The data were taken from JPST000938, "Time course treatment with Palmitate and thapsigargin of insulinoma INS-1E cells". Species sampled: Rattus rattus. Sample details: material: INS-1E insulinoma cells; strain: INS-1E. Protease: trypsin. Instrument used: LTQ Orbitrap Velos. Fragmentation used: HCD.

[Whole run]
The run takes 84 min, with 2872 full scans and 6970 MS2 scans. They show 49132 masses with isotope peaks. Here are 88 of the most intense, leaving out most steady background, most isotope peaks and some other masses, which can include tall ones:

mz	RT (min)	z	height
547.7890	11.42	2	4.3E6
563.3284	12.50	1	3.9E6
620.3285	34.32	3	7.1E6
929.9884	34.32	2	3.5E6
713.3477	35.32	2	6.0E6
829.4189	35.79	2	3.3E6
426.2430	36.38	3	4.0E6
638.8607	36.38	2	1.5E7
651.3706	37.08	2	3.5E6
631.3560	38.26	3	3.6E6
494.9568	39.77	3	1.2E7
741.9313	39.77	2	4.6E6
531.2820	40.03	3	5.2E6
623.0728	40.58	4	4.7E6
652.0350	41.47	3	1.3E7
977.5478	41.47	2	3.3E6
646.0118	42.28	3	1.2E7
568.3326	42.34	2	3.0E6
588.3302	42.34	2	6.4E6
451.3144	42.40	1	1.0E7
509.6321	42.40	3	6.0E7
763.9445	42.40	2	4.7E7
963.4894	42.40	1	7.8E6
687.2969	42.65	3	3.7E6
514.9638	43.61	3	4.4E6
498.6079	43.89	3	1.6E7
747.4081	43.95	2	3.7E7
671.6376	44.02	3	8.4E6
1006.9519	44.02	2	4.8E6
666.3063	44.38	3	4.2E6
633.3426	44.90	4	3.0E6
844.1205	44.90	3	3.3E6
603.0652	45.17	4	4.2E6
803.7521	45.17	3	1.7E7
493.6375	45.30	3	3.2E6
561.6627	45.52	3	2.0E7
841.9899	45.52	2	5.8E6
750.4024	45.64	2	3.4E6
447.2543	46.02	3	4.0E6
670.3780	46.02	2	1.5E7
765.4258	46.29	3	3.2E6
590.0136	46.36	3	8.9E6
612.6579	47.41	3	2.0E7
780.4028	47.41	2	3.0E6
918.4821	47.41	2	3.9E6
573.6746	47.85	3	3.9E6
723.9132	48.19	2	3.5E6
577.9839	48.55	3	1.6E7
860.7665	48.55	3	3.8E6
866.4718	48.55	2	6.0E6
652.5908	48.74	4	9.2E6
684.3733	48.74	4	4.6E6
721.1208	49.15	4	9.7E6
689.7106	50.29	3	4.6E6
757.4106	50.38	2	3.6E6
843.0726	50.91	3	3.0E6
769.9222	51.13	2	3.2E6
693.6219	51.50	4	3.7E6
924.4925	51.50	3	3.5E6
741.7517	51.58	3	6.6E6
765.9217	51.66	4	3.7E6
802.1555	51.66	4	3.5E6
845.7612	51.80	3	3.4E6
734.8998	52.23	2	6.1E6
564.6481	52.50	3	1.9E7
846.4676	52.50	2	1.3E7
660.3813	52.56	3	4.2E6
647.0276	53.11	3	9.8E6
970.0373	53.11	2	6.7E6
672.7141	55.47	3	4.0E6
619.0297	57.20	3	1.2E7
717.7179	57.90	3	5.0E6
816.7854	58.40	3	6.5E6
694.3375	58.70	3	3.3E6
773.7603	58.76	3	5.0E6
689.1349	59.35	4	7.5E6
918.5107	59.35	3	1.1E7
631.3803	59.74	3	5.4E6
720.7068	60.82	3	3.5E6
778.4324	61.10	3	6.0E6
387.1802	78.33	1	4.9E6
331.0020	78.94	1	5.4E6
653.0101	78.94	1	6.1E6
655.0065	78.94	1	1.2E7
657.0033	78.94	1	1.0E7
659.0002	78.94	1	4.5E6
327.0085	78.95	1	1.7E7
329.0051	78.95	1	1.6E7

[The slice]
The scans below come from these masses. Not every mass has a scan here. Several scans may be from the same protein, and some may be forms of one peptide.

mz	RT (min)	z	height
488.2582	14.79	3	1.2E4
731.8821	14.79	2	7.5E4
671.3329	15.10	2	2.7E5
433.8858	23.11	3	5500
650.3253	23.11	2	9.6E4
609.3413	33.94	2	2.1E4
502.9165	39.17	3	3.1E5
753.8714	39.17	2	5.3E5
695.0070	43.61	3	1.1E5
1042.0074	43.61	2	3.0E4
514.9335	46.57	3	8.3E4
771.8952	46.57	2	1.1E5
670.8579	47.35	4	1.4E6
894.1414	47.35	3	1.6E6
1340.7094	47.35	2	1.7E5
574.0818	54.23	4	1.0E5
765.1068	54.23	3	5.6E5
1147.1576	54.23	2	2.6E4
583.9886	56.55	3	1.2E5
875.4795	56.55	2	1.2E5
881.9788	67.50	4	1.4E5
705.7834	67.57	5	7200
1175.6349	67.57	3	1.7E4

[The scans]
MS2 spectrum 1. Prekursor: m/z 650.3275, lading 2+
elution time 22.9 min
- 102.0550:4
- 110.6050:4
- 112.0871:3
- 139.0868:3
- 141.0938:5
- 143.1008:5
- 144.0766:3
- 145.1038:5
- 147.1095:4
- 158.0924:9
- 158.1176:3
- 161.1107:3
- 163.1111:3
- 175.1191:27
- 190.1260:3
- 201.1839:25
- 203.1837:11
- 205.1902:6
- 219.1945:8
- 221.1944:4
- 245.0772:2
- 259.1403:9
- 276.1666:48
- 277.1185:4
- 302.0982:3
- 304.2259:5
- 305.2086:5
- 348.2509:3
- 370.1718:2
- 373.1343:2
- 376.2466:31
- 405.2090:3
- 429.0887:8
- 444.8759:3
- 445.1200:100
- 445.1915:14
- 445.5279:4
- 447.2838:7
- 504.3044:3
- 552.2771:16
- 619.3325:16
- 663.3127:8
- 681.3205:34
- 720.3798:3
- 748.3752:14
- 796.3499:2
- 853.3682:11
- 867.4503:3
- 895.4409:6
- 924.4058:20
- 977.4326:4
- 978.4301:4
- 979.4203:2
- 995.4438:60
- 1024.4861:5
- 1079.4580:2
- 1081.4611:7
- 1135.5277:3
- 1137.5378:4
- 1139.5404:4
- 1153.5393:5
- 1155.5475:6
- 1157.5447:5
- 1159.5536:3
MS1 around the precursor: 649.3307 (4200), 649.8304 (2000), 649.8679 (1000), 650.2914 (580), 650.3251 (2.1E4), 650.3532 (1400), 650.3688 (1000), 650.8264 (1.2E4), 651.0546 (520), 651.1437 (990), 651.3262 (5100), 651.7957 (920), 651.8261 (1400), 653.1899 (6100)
Peak labels: 102.0550 is imm. E, 112.0871 is imm. R-NH3, 158.0924 is y(1)-NH3, 175.1191 is y(1), 245.0772 is DE internal, 259.1403 is y(2)-NH3, 276.1666 is y(2), 277.1185 is EF internal, 302.0982 is GDE internal, 305.2086 is tag ion, 348.2509 is a(1), 373.1343 is AGDE internal, 376.2466 is b(1), 405.2090 is y(3), 447.2838 is b(2), 504.3044 is b(3), 552.2771 is y(4), 619.3325 is b(4), 663.3127 is y(5)-H2O, 681.3205 is y(5), 720.3798 is a(5), 748.3752 is b(5), 796.3499 is y(6), 853.3682 is y(7), 867.4503 is a(6), 895.4409 is b(6), 924.4058 is y(8), 1024.4861 is b(7)
Putative IDs:
  [iTRAQ8plex]-AAGDEFETR - almost certain, 99%

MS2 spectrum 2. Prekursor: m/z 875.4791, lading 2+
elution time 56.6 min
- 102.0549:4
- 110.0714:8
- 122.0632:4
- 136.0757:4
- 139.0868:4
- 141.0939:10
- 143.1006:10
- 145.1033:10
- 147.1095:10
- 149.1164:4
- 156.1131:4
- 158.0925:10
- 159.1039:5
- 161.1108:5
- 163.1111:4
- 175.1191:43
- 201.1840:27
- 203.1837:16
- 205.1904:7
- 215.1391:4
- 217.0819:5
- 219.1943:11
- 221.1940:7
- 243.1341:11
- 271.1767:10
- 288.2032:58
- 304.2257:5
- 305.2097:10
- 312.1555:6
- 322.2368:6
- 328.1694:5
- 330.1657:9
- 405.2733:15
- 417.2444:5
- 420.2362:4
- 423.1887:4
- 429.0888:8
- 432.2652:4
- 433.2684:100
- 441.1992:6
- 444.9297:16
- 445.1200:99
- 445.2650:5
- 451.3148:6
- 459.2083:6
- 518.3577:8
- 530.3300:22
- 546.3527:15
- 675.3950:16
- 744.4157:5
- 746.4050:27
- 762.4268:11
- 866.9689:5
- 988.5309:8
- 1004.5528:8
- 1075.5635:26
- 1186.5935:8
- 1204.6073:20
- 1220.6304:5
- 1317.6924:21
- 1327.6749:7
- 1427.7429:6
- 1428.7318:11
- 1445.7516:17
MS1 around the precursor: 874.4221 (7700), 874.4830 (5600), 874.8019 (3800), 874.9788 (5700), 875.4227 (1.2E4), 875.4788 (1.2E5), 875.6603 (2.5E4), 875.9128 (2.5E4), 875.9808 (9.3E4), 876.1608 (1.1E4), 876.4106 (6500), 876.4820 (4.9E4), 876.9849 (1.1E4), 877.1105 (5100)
Peak labels: 102.0549 is imm. E, 158.0925 is y(1)-NH3, 175.1191 is y(1), 215.1391 is IE-CO internal, 217.0819 is ES internal, 243.1341 is IE internal, 271.1767 is y(2)-NH3, 288.2032 is y(2), 305.2097 is tag ion, 312.1555 is IES-H2O internal, 330.1657 is IES internal, 405.2733 is a(1), 417.2444 is y(3), 433.2684 is b(1), 459.2083 is ESLE internal, 518.3577 is a(2), 530.3300 is y(4), 546.3527 is b(2), 675.3950 is b(3), 744.4157 is b(4)-H2O, 746.4050 is y(6), 762.4268 is b(4), 866.9689 is prec-NH3^2, 988.5309 is y(8), 1004.5528 is b(6), 1075.5635 is y(9), 1186.5935 is y(10)-H2O, 1204.6073 is y(10), 1220.6304 is b(8), 1317.6924 is y(11)
Putative IDs:
  [iTRAQ8plex]-QIESLESELELR - almost certain, 99%

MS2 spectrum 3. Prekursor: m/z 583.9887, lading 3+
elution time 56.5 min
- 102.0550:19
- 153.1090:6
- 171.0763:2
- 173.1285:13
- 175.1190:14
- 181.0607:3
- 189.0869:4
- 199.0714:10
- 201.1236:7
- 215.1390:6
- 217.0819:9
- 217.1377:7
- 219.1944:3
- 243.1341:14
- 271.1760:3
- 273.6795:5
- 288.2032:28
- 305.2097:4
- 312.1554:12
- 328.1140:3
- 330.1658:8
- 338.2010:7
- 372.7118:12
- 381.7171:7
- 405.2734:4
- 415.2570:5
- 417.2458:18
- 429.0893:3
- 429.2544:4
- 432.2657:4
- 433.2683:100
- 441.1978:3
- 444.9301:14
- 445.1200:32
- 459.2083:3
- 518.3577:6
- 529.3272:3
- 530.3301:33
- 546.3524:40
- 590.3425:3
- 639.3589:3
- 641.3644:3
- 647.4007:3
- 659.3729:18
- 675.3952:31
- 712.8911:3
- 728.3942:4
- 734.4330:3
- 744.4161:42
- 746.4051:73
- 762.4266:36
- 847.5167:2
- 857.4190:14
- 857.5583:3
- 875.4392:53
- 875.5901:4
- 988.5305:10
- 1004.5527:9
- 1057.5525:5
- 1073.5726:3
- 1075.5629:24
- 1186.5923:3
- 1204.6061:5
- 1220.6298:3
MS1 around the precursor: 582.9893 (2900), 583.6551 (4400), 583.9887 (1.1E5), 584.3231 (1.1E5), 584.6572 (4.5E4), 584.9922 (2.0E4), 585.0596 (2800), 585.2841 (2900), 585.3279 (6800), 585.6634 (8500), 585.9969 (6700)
The same neutral mass as scan 2, in a different charge state and at about the same time. Recurring here: that scan's y(1), y(2), y(3), y(4), y(6), y(8), y(9) and y(10).
Peak labels: 102.0550 is imm. E, 173.1285 is SL-CO internal, 175.1190 is y(1), 189.0869 is ES-CO internal, 199.0714 is ES-H2O internal, 201.1236 is SL internal, 215.1390 is IE-CO internal, 217.0819 is ES internal, 243.1341 is IE internal, 271.1760 is y(2)-NH3, 288.2032 is y(2), 305.2097 is tag ion, 312.1554 is IES-H2O internal, 330.1658 is IES internal, 405.2734 is a(1), 417.2458 is y(3), 433.2683 is b(1), 459.2083 is ESLE internal, 518.3577 is a(2), 529.3272 is b(2)-NH3, 530.3301 is y(4), 546.3524 is b(2), 641.3644 is y(5)-H2O, 647.4007 is a(3), 659.3729 is y(5), 675.3952 is b(3), 728.3942 is y(6)-H2O, 734.4330 is a(4), 744.4161 is b(4)-H2O, 746.4051 is y(6), 762.4266 is b(4), 875.4392 is y(7), 988.5305 is y(8), 1004.5527 is b(6), 1057.5525 is y(9)-H2O, 1073.5726 is b(7)-H2O, 1075.5629 is y(9), 1186.5923 is y(10)-H2O, 1204.6061 is y(10), 1220.6298 is b(8)
Putative IDs:
  [iTRAQ8plex]-QIESLESELELR - almost certain, 99%

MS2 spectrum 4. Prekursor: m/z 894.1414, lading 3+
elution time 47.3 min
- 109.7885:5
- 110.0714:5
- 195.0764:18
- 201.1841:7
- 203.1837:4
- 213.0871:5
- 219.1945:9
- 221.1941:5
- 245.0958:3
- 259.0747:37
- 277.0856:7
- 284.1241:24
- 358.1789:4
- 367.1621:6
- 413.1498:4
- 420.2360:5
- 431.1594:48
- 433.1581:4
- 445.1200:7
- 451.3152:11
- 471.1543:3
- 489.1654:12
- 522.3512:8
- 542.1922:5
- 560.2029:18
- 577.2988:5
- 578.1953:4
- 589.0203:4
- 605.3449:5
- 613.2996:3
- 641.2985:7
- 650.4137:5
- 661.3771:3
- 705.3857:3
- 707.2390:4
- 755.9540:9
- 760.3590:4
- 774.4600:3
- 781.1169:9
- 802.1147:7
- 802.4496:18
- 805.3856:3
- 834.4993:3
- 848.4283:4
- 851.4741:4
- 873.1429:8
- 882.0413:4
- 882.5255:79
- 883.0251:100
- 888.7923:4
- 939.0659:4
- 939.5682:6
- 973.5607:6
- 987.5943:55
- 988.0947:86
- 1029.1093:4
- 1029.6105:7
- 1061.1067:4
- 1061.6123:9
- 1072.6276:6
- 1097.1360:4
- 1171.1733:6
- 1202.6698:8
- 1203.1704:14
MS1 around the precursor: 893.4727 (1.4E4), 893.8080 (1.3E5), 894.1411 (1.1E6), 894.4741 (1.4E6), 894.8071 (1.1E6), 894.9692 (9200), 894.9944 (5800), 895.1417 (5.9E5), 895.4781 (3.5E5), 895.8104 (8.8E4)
Peak labels: 213.0871 is b(2)-CH4SO, 259.0747 is b(2)-H2O, 277.0856 is b(2), 284.1241 is PDA internal, 358.1789 is M[Oxidation]PL internal, 431.1594 is M[Oxidation]PDA internal, 451.3152 is y(1), 471.1543 is b(4)-H2O, 489.1654 is b(4), 522.3512 is y(2), 542.1922 is b(5)-H2O, 560.2029 is b(5), 641.2985 is PDAM[Oxidation]PL internal, 650.4137 is y(3), 707.2390 is b(6), 755.9540 is y(8)^2, 802.1147 is y(17)^3, 802.4496 is y(17)^3 isotope, 882.5255 is y(11)^2, 883.0251 is y(11)^2 isotope, 939.0659 is y(12)^2, 939.5682 is y(12)^2 isotope, 987.5943 is y(13)^2, 988.0947 is y(13)^2 isotope, 1029.1093 is y(14)-CH4SO^2, 1029.6105 is y(14)-CH4SO^2 isotope, 1061.1067 is y(14)^2, 1061.6123 is y(14)^2 isotope, 1202.6698 is y(17)^2, 1203.1704 is y(17)^2 isotope
Putative IDs:
  [Acetyl]-SM[Oxidation]PDAM[Oxidation]PLPGVGEELK[iTRAQ8plex]QAK[iTRAQ8plex] - almost certain, 99%

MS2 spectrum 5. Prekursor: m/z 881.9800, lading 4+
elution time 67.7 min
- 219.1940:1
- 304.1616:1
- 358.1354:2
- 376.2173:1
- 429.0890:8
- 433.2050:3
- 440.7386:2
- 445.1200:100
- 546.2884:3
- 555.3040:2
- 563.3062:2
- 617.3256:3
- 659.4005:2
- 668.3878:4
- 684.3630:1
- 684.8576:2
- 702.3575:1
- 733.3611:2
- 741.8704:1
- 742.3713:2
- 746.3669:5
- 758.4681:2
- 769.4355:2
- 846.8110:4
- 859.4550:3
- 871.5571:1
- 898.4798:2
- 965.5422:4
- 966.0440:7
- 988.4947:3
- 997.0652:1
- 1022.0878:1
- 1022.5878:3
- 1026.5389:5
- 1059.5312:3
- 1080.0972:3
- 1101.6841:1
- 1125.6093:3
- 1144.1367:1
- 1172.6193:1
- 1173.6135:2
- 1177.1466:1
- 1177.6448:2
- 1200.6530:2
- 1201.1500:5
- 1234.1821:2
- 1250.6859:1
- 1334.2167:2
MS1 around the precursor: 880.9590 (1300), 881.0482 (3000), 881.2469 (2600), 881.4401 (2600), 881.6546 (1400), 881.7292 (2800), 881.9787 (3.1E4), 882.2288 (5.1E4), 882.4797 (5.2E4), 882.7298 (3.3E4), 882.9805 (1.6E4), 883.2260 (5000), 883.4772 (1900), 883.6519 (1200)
Peak labels: 304.1616 is y(2), 358.1354 is NQD internal, 433.2050 is y(3), 546.2884 is y(4), 555.3040 is b(2), 617.3256 is y(5), 659.4005 is PK[iTRAQ8plex]E internal, 668.3878 is b(3), 746.3669 is y(6), 758.4681 is DLPK[iTRAQ8plex] internal, 769.4355 is b(4), 859.4550 is y(7), 871.5571 is PK[iTRAQ8plex]EVL internal, 898.4798 is b(5), 965.5422 is y(14)^2, 966.0440 is y(14)^2 isotope, 988.4947 is y(8), 1022.0878 is y(15)^2, 1022.5878 is y(15)^2 isotope, 1026.5389 is b(6), 1059.5312 is y(9), 1125.6093 is b(7), 1172.6193 is y(10), 1173.6135 is y(10) isotope, 1177.1466 is b(15)^2, 1177.6448 is b(15)^2 isotope, 1200.6530 is y(18)^2, 1201.1500 is y(18)^2 isotope
Putative IDs:
  [iTRAQ8plex]-SYLTEQVNQDLPK[iTRAQ8plex]EVLAELEALEER - almost certain, 99%

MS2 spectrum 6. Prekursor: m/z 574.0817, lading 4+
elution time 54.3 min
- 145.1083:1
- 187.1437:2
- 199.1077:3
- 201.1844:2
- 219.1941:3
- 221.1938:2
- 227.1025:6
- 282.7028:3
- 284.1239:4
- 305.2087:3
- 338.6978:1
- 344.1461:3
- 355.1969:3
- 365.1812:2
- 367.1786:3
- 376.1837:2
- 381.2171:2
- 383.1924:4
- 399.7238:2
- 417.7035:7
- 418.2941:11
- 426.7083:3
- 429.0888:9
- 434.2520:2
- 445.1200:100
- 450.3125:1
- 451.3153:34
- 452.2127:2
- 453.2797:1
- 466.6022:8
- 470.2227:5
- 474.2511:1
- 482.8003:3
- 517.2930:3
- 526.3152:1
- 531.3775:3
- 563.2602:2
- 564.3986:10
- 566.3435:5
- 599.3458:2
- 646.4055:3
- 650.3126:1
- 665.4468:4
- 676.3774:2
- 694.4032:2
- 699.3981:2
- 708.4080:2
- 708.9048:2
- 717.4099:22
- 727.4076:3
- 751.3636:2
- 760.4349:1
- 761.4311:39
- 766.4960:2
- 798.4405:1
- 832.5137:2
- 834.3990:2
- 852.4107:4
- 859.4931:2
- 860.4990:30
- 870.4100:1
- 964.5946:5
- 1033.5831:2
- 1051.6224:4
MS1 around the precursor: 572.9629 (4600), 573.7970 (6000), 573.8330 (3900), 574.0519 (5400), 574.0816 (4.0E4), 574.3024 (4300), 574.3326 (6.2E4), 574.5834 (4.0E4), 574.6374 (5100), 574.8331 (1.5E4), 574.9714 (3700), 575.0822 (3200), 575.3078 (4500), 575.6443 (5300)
Peak labels: 199.1077 is PT internal, 227.1025 is PE internal, 282.7028 is y(2)^2, 284.1239 is PEG internal, 305.2087 is tag ion, 344.1461 is LDD internal, 383.1924 is VPEG internal, 418.2941 is b(1), 451.3153 is y(1), 470.2227 is PEGVS internal, 482.8003 is y(6)^2, 526.3152 is y(7)^2, 531.3775 is b(2), 564.3986 is y(2), 646.4055 is b(3), 665.4468 is y(3), 708.4080 is y(11)-H2O^2, 708.9048 is y(11)-H2O^2 isotope, 717.4099 is y(11)^2, 761.4311 is b(4), 766.4960 is y(4), 832.5137 is a(5), 860.4990 is b(5), 964.5946 is y(6), 1051.6224 is y(7)
Putative IDs:
  [iTRAQ8plex]-ILDDVPEGVSPTTTLK[iTRAQ8plex] - almost certain, 99%

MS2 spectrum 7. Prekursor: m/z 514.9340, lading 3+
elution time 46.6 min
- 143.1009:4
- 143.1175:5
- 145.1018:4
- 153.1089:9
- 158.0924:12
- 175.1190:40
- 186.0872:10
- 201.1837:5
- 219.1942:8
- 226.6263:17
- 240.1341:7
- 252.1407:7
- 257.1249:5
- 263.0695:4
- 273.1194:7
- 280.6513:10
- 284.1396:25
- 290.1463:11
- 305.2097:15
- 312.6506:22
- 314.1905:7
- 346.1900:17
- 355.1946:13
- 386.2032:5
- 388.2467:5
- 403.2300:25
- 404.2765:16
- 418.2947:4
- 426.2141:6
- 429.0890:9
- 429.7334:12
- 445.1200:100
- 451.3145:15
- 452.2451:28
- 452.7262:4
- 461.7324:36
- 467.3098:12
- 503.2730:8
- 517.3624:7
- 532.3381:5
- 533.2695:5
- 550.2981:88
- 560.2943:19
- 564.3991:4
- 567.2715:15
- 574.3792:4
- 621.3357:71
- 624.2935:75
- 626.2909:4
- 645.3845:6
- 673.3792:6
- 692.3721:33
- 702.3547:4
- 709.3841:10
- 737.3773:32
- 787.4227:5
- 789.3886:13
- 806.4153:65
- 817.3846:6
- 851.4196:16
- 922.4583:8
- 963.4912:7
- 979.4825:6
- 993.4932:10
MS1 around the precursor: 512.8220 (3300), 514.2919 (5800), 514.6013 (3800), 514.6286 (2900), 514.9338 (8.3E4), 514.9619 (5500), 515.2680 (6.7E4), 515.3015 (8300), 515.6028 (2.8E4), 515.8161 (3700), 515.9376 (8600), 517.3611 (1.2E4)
Peak labels: 158.0924 is y(1)-NH3, 175.1190 is y(1), 186.0872 is NA internal, 257.1249 is NAA internal, 273.1194 is y(2)-NH3, 290.1463 is y(2), 305.2097 is tag ion, 386.2032 is y(3)-NH3, 403.2300 is y(3), 452.2451 is b(1), 503.2730 is b(2)-CH4SO, 533.2695 is y(4)-NH3, 550.2981 is y(4), 560.2943 is b(3)-CH4SO, 567.2715 is b(2), 621.3357 is y(5), 624.2935 is b(3), 673.3792 is b(4)-CH4SO, 692.3721 is y(6), 709.3841 is a(4), 737.3773 is b(4), 787.4227 is b(5)-CH4SO, 789.3886 is y(7)-NH3, 806.4153 is y(7), 851.4196 is b(5), 922.4583 is b(6), 993.4932 is b(7)
Putative IDs:
  [iTRAQ8plex]-M[Oxidation]DGINAAFLDR - almost certain, 99%

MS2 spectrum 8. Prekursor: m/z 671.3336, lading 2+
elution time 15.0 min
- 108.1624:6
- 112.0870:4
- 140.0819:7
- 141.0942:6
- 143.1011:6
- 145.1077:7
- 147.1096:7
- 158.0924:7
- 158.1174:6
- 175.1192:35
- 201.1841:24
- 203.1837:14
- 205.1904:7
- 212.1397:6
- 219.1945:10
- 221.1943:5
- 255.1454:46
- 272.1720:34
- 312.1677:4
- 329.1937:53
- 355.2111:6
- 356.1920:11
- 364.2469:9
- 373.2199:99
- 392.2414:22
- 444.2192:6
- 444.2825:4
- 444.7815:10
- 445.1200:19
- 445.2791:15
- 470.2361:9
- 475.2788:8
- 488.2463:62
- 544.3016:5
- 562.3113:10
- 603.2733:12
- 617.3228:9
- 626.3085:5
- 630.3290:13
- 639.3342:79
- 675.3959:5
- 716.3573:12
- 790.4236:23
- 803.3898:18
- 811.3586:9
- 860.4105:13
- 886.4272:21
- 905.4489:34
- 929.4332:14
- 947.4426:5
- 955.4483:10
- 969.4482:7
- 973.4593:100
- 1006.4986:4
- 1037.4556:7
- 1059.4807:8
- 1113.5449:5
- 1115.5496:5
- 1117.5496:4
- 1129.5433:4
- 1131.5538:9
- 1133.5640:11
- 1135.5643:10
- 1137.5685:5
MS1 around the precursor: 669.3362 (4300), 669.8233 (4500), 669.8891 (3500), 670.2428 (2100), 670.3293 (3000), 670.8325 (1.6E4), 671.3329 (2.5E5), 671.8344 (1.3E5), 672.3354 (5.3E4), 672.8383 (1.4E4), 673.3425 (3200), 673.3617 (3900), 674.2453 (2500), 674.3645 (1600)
Peak labels: 112.0870 is imm. R-NH3, 158.0924 is y(1)-NH3, 175.1192 is y(1), 255.1454 is y(2)-NH3, 272.1720 is y(2), 355.2111 is y(3)-H2O, 356.1920 is y(3)-NH3, 364.2469 is a(1), 373.2199 is y(3), 392.2414 is b(1), 470.2361 is y(4)-H2O, 475.2788 is b(2)-CH4SO, 488.2463 is y(4), 562.3113 is b(3)-CH4SO, 603.2733 is y(5), 626.3085 is b(3), 639.3342 is prec-CH4SO^2, 675.3959 is b(4)-CH4SO, 716.3573 is y(6), 790.4236 is b(5)-CH4SO, 803.3898 is y(7), 886.4272 is y(8)-CH4SO, 905.4489 is b(6)-CH4SO, 969.4482 is b(6), 1006.4986 is b(7)-CH4SO
Putative IDs:
  [iTRAQ8plex]-SM[Oxidation]SIDDTPR - almost certain, 99%

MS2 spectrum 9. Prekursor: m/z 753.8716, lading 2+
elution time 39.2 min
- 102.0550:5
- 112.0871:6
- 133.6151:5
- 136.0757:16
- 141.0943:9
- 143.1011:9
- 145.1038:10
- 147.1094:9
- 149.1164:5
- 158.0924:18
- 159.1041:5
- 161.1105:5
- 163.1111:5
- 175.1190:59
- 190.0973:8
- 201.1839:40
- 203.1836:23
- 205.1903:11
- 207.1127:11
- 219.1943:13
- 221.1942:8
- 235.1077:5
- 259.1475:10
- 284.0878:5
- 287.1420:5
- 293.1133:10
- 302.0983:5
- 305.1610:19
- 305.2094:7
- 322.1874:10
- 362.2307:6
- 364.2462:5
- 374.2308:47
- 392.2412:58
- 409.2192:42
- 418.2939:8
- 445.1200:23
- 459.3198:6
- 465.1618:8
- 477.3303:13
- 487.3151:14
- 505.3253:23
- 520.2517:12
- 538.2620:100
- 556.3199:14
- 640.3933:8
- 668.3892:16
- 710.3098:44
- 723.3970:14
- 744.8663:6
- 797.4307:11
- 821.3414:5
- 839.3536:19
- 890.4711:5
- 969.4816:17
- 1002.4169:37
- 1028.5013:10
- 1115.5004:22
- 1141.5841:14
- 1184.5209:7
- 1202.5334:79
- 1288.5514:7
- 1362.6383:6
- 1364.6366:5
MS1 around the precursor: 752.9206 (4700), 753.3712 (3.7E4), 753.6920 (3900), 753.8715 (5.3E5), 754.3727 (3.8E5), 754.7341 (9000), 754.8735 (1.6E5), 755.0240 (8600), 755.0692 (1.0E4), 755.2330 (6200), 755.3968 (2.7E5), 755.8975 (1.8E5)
Peak labels: 102.0550 is imm. E, 112.0871 is imm. R-NH3, 136.0757 is imm. Y, 158.0924 is y(1)-NH3, 175.1190 is y(1), 207.1127 is SF-CO internal, 235.1077 is SF internal, 284.0878 is EGD-H2O internal, 293.1133 is YE internal, 302.0983 is EGD internal, 305.1610 is y(2)-NH3, 305.2094 is tag ion, 322.1874 is y(2), 364.2462 is a(1), 392.2412 is b(1), 409.2192 is y(3), 465.1618 is YEGD internal, 477.3303 is a(2), 487.3151 is b(2)-H2O, 505.3253 is b(2), 520.2517 is y(4)-H2O, 538.2620 is y(4), 640.3933 is a(3), 668.3892 is b(3), 710.3098 is y(6), 744.8663 is prec-H2O^2, 797.4307 is b(4), 821.3414 is y(7)-H2O, 839.3536 is y(7), 969.4816 is b(6), 1002.4169 is y(8), 1115.5004 is y(9)
Putative IDs:
  [iTRAQ8plex]-SIYEGDESFR - almost certain, 99%

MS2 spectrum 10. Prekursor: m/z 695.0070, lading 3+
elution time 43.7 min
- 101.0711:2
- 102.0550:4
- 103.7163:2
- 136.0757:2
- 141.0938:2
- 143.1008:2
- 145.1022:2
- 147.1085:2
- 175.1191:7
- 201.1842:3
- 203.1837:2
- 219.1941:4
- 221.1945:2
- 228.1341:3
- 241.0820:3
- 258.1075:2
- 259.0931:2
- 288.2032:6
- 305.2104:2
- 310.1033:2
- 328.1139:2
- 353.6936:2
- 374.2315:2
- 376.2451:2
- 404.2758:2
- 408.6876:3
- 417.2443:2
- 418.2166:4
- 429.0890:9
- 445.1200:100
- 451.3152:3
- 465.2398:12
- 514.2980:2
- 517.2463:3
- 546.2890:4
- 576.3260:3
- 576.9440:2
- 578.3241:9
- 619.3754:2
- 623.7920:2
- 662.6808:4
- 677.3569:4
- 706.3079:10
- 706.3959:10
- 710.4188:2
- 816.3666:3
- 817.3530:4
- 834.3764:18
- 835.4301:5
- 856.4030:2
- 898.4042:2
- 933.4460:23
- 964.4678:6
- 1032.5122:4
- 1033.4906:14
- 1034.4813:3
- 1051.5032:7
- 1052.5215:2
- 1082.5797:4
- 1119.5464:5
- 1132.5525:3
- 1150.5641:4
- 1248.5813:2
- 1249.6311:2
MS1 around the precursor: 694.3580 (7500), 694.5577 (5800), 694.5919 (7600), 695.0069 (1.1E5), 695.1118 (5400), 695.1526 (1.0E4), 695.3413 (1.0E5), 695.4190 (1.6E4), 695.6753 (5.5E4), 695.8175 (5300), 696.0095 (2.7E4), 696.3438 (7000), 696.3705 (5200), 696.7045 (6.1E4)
Peak labels: 101.0711 is imm. Q, 102.0550 is imm. E, 175.1191 is y(1), 228.1341 is VQ internal, 241.0820 is EE-H2O internal, 258.1075 is QE internal, 259.0931 is EE internal, 288.2032 is y(2), 305.2104 is tag ion, 408.6876 is y(6)-H2O^2, 417.2443 is y(3), 465.2398 is b(1), 546.2890 is y(4), 578.3241 is b(2), 706.3079 is y(5), 706.3959 is b(3), 816.3666 is y(6)-H2O, 817.3530 is y(6)-NH3, 834.3764 is y(6), 835.4301 is b(4), 933.4460 is y(7), 964.4678 is b(5), 1032.5122 is y(8), 1033.4906 is b(6)-H2O, 1034.4813 is b(6)-NH3, 1051.5032 is b(6), 1052.5215 is b(6) isotope, 1119.5464 is y(9), 1132.5525 is b(7)-H2O, 1150.5641 is b(7), 1248.5813 is y(10), 1249.6311 is b(8)
Putative IDs:
  [iTRAQ8plex]-C[Carbamidomethyl]LQEESVVQC[Carbamidomethyl]EELR - almost certain, 99%

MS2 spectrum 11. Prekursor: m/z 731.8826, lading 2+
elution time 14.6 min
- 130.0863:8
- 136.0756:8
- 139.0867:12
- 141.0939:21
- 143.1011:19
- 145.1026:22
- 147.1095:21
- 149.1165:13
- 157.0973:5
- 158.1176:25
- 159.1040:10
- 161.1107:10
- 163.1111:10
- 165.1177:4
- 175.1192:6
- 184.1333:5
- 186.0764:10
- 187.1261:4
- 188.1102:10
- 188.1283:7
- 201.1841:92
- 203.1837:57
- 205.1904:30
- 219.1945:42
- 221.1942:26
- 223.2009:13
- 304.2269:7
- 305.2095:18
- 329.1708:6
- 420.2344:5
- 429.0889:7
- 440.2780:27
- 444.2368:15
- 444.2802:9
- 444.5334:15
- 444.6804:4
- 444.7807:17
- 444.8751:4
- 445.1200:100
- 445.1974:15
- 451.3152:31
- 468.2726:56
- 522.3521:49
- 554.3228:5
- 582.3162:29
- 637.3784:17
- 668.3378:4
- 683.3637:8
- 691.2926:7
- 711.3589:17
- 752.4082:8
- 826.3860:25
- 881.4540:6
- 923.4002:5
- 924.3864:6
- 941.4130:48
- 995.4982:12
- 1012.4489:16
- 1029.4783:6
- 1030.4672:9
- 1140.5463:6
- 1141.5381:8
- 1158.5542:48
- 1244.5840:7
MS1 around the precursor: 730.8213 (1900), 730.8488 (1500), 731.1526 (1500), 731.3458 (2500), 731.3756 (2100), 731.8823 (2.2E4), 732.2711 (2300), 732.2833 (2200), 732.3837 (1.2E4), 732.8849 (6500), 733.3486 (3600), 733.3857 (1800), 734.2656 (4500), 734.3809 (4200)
Peak labels: 136.0756 is imm. Y, 305.2095 is tag ion, 440.2780 is a(1), 451.3152 is y(1), 468.2726 is b(1), 522.3521 is y(2), 554.3228 is a(2), 582.3162 is b(2), 637.3784 is y(3), 683.3637 is a(3), 711.3589 is b(3), 752.4082 is y(4), 826.3860 is b(4), 881.4540 is y(5), 923.4002 is b(5)-H2O, 924.3864 is b(5)-NH3, 941.4130 is b(5), 995.4982 is y(6), 1012.4489 is b(6)
Putative IDs:
  [iTRAQ8plex]-YNEDDAK[iTRAQ8plex] - almost certain, 99%

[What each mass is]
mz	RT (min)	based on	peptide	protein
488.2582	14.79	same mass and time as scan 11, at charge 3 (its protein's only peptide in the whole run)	[iTRAQ8plex]-YNEDDAK[iTRAQ8plex]	Arih1 (rests on one peptide)
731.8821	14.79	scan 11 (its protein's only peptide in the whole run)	[iTRAQ8plex]-YNEDDAK[iTRAQ8plex]	Arih1 (rests on one peptide)
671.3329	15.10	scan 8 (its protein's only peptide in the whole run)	[iTRAQ8plex]-SM[Oxidation]SIDDTPR	Dock7 (rests on one peptide)
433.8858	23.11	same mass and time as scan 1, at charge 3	[iTRAQ8plex]-AAGDEFETR	Bcl2l2
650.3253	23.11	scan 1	[iTRAQ8plex]-AAGDEFETR	Bcl2l2
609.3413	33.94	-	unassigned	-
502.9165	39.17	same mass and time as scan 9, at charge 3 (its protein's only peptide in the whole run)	[iTRAQ8plex]-SIYEGDESFR	Rwdd4 (rests on one peptide)
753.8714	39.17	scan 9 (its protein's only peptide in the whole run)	[iTRAQ8plex]-SIYEGDESFR	Rwdd4 (rests on one peptide)
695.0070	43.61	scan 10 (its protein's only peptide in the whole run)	[iTRAQ8plex]-C[Carbamidomethyl]LQEESVVQC[Carbamidomethyl]EELR	Gcc2 (rests on one peptide)
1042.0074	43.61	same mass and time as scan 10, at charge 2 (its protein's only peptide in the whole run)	[iTRAQ8plex]-C[Carbamidomethyl]LQEESVVQC[Carbamidomethyl]EELR	Gcc2 (rests on one peptide)
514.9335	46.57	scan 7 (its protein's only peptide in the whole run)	[iTRAQ8plex]-M[Oxidation]DGINAAFLDR	Eepd1 (rests on one peptide)
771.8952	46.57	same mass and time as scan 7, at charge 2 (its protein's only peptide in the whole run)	[iTRAQ8plex]-M[Oxidation]DGINAAFLDR	Eepd1 (rests on one peptide)
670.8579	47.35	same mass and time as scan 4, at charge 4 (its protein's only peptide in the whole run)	[Acetyl]-SM[Oxidation]PDAM[Oxidation]PLPGVGEELK[iTRAQ8plex]QAK[iTRAQ8plex]	Ahcyl1 (rests on one peptide)
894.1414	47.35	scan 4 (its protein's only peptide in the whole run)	[Acetyl]-SM[Oxidation]PDAM[Oxidation]PLPGVGEELK[iTRAQ8plex]QAK[iTRAQ8plex]	Ahcyl1 (rests on one peptide)
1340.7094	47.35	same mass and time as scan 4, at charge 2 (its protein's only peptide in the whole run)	[Acetyl]-SM[Oxidation]PDAM[Oxidation]PLPGVGEELK[iTRAQ8plex]QAK[iTRAQ8plex]	Ahcyl1 (rests on one peptide)
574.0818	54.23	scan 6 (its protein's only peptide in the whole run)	[iTRAQ8plex]-ILDDVPEGVSPTTTLK[iTRAQ8plex]	Pdcd11 (rests on one peptide)
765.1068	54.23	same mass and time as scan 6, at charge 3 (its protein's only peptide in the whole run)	[iTRAQ8plex]-ILDDVPEGVSPTTTLK[iTRAQ8plex]	Pdcd11 (rests on one peptide)
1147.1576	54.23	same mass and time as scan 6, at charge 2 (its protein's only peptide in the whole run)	[iTRAQ8plex]-ILDDVPEGVSPTTTLK[iTRAQ8plex]	Pdcd11 (rests on one peptide)
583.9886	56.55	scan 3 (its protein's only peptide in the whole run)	[iTRAQ8plex]-QIESLESELELR	Kif4a (rests on one peptide)
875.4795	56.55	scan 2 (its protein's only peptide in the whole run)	[iTRAQ8plex]-QIESLESELELR	Kif4a (rests on one peptide)
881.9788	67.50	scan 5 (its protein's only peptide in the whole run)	[iTRAQ8plex]-SYLTEQVNQDLPK[iTRAQ8plex]EVLAELEALEER	Pck2 (rests on one peptide)
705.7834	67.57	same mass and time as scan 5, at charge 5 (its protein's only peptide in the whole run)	[iTRAQ8plex]-SYLTEQVNQDLPK[iTRAQ8plex]EVLAELEALEER	Pck2 (rests on one peptide)
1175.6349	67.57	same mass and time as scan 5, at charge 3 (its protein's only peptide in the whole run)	[iTRAQ8plex]-SYLTEQVNQDLPK[iTRAQ8plex]EVLAELEALEER	Pck2 (rests on one peptide)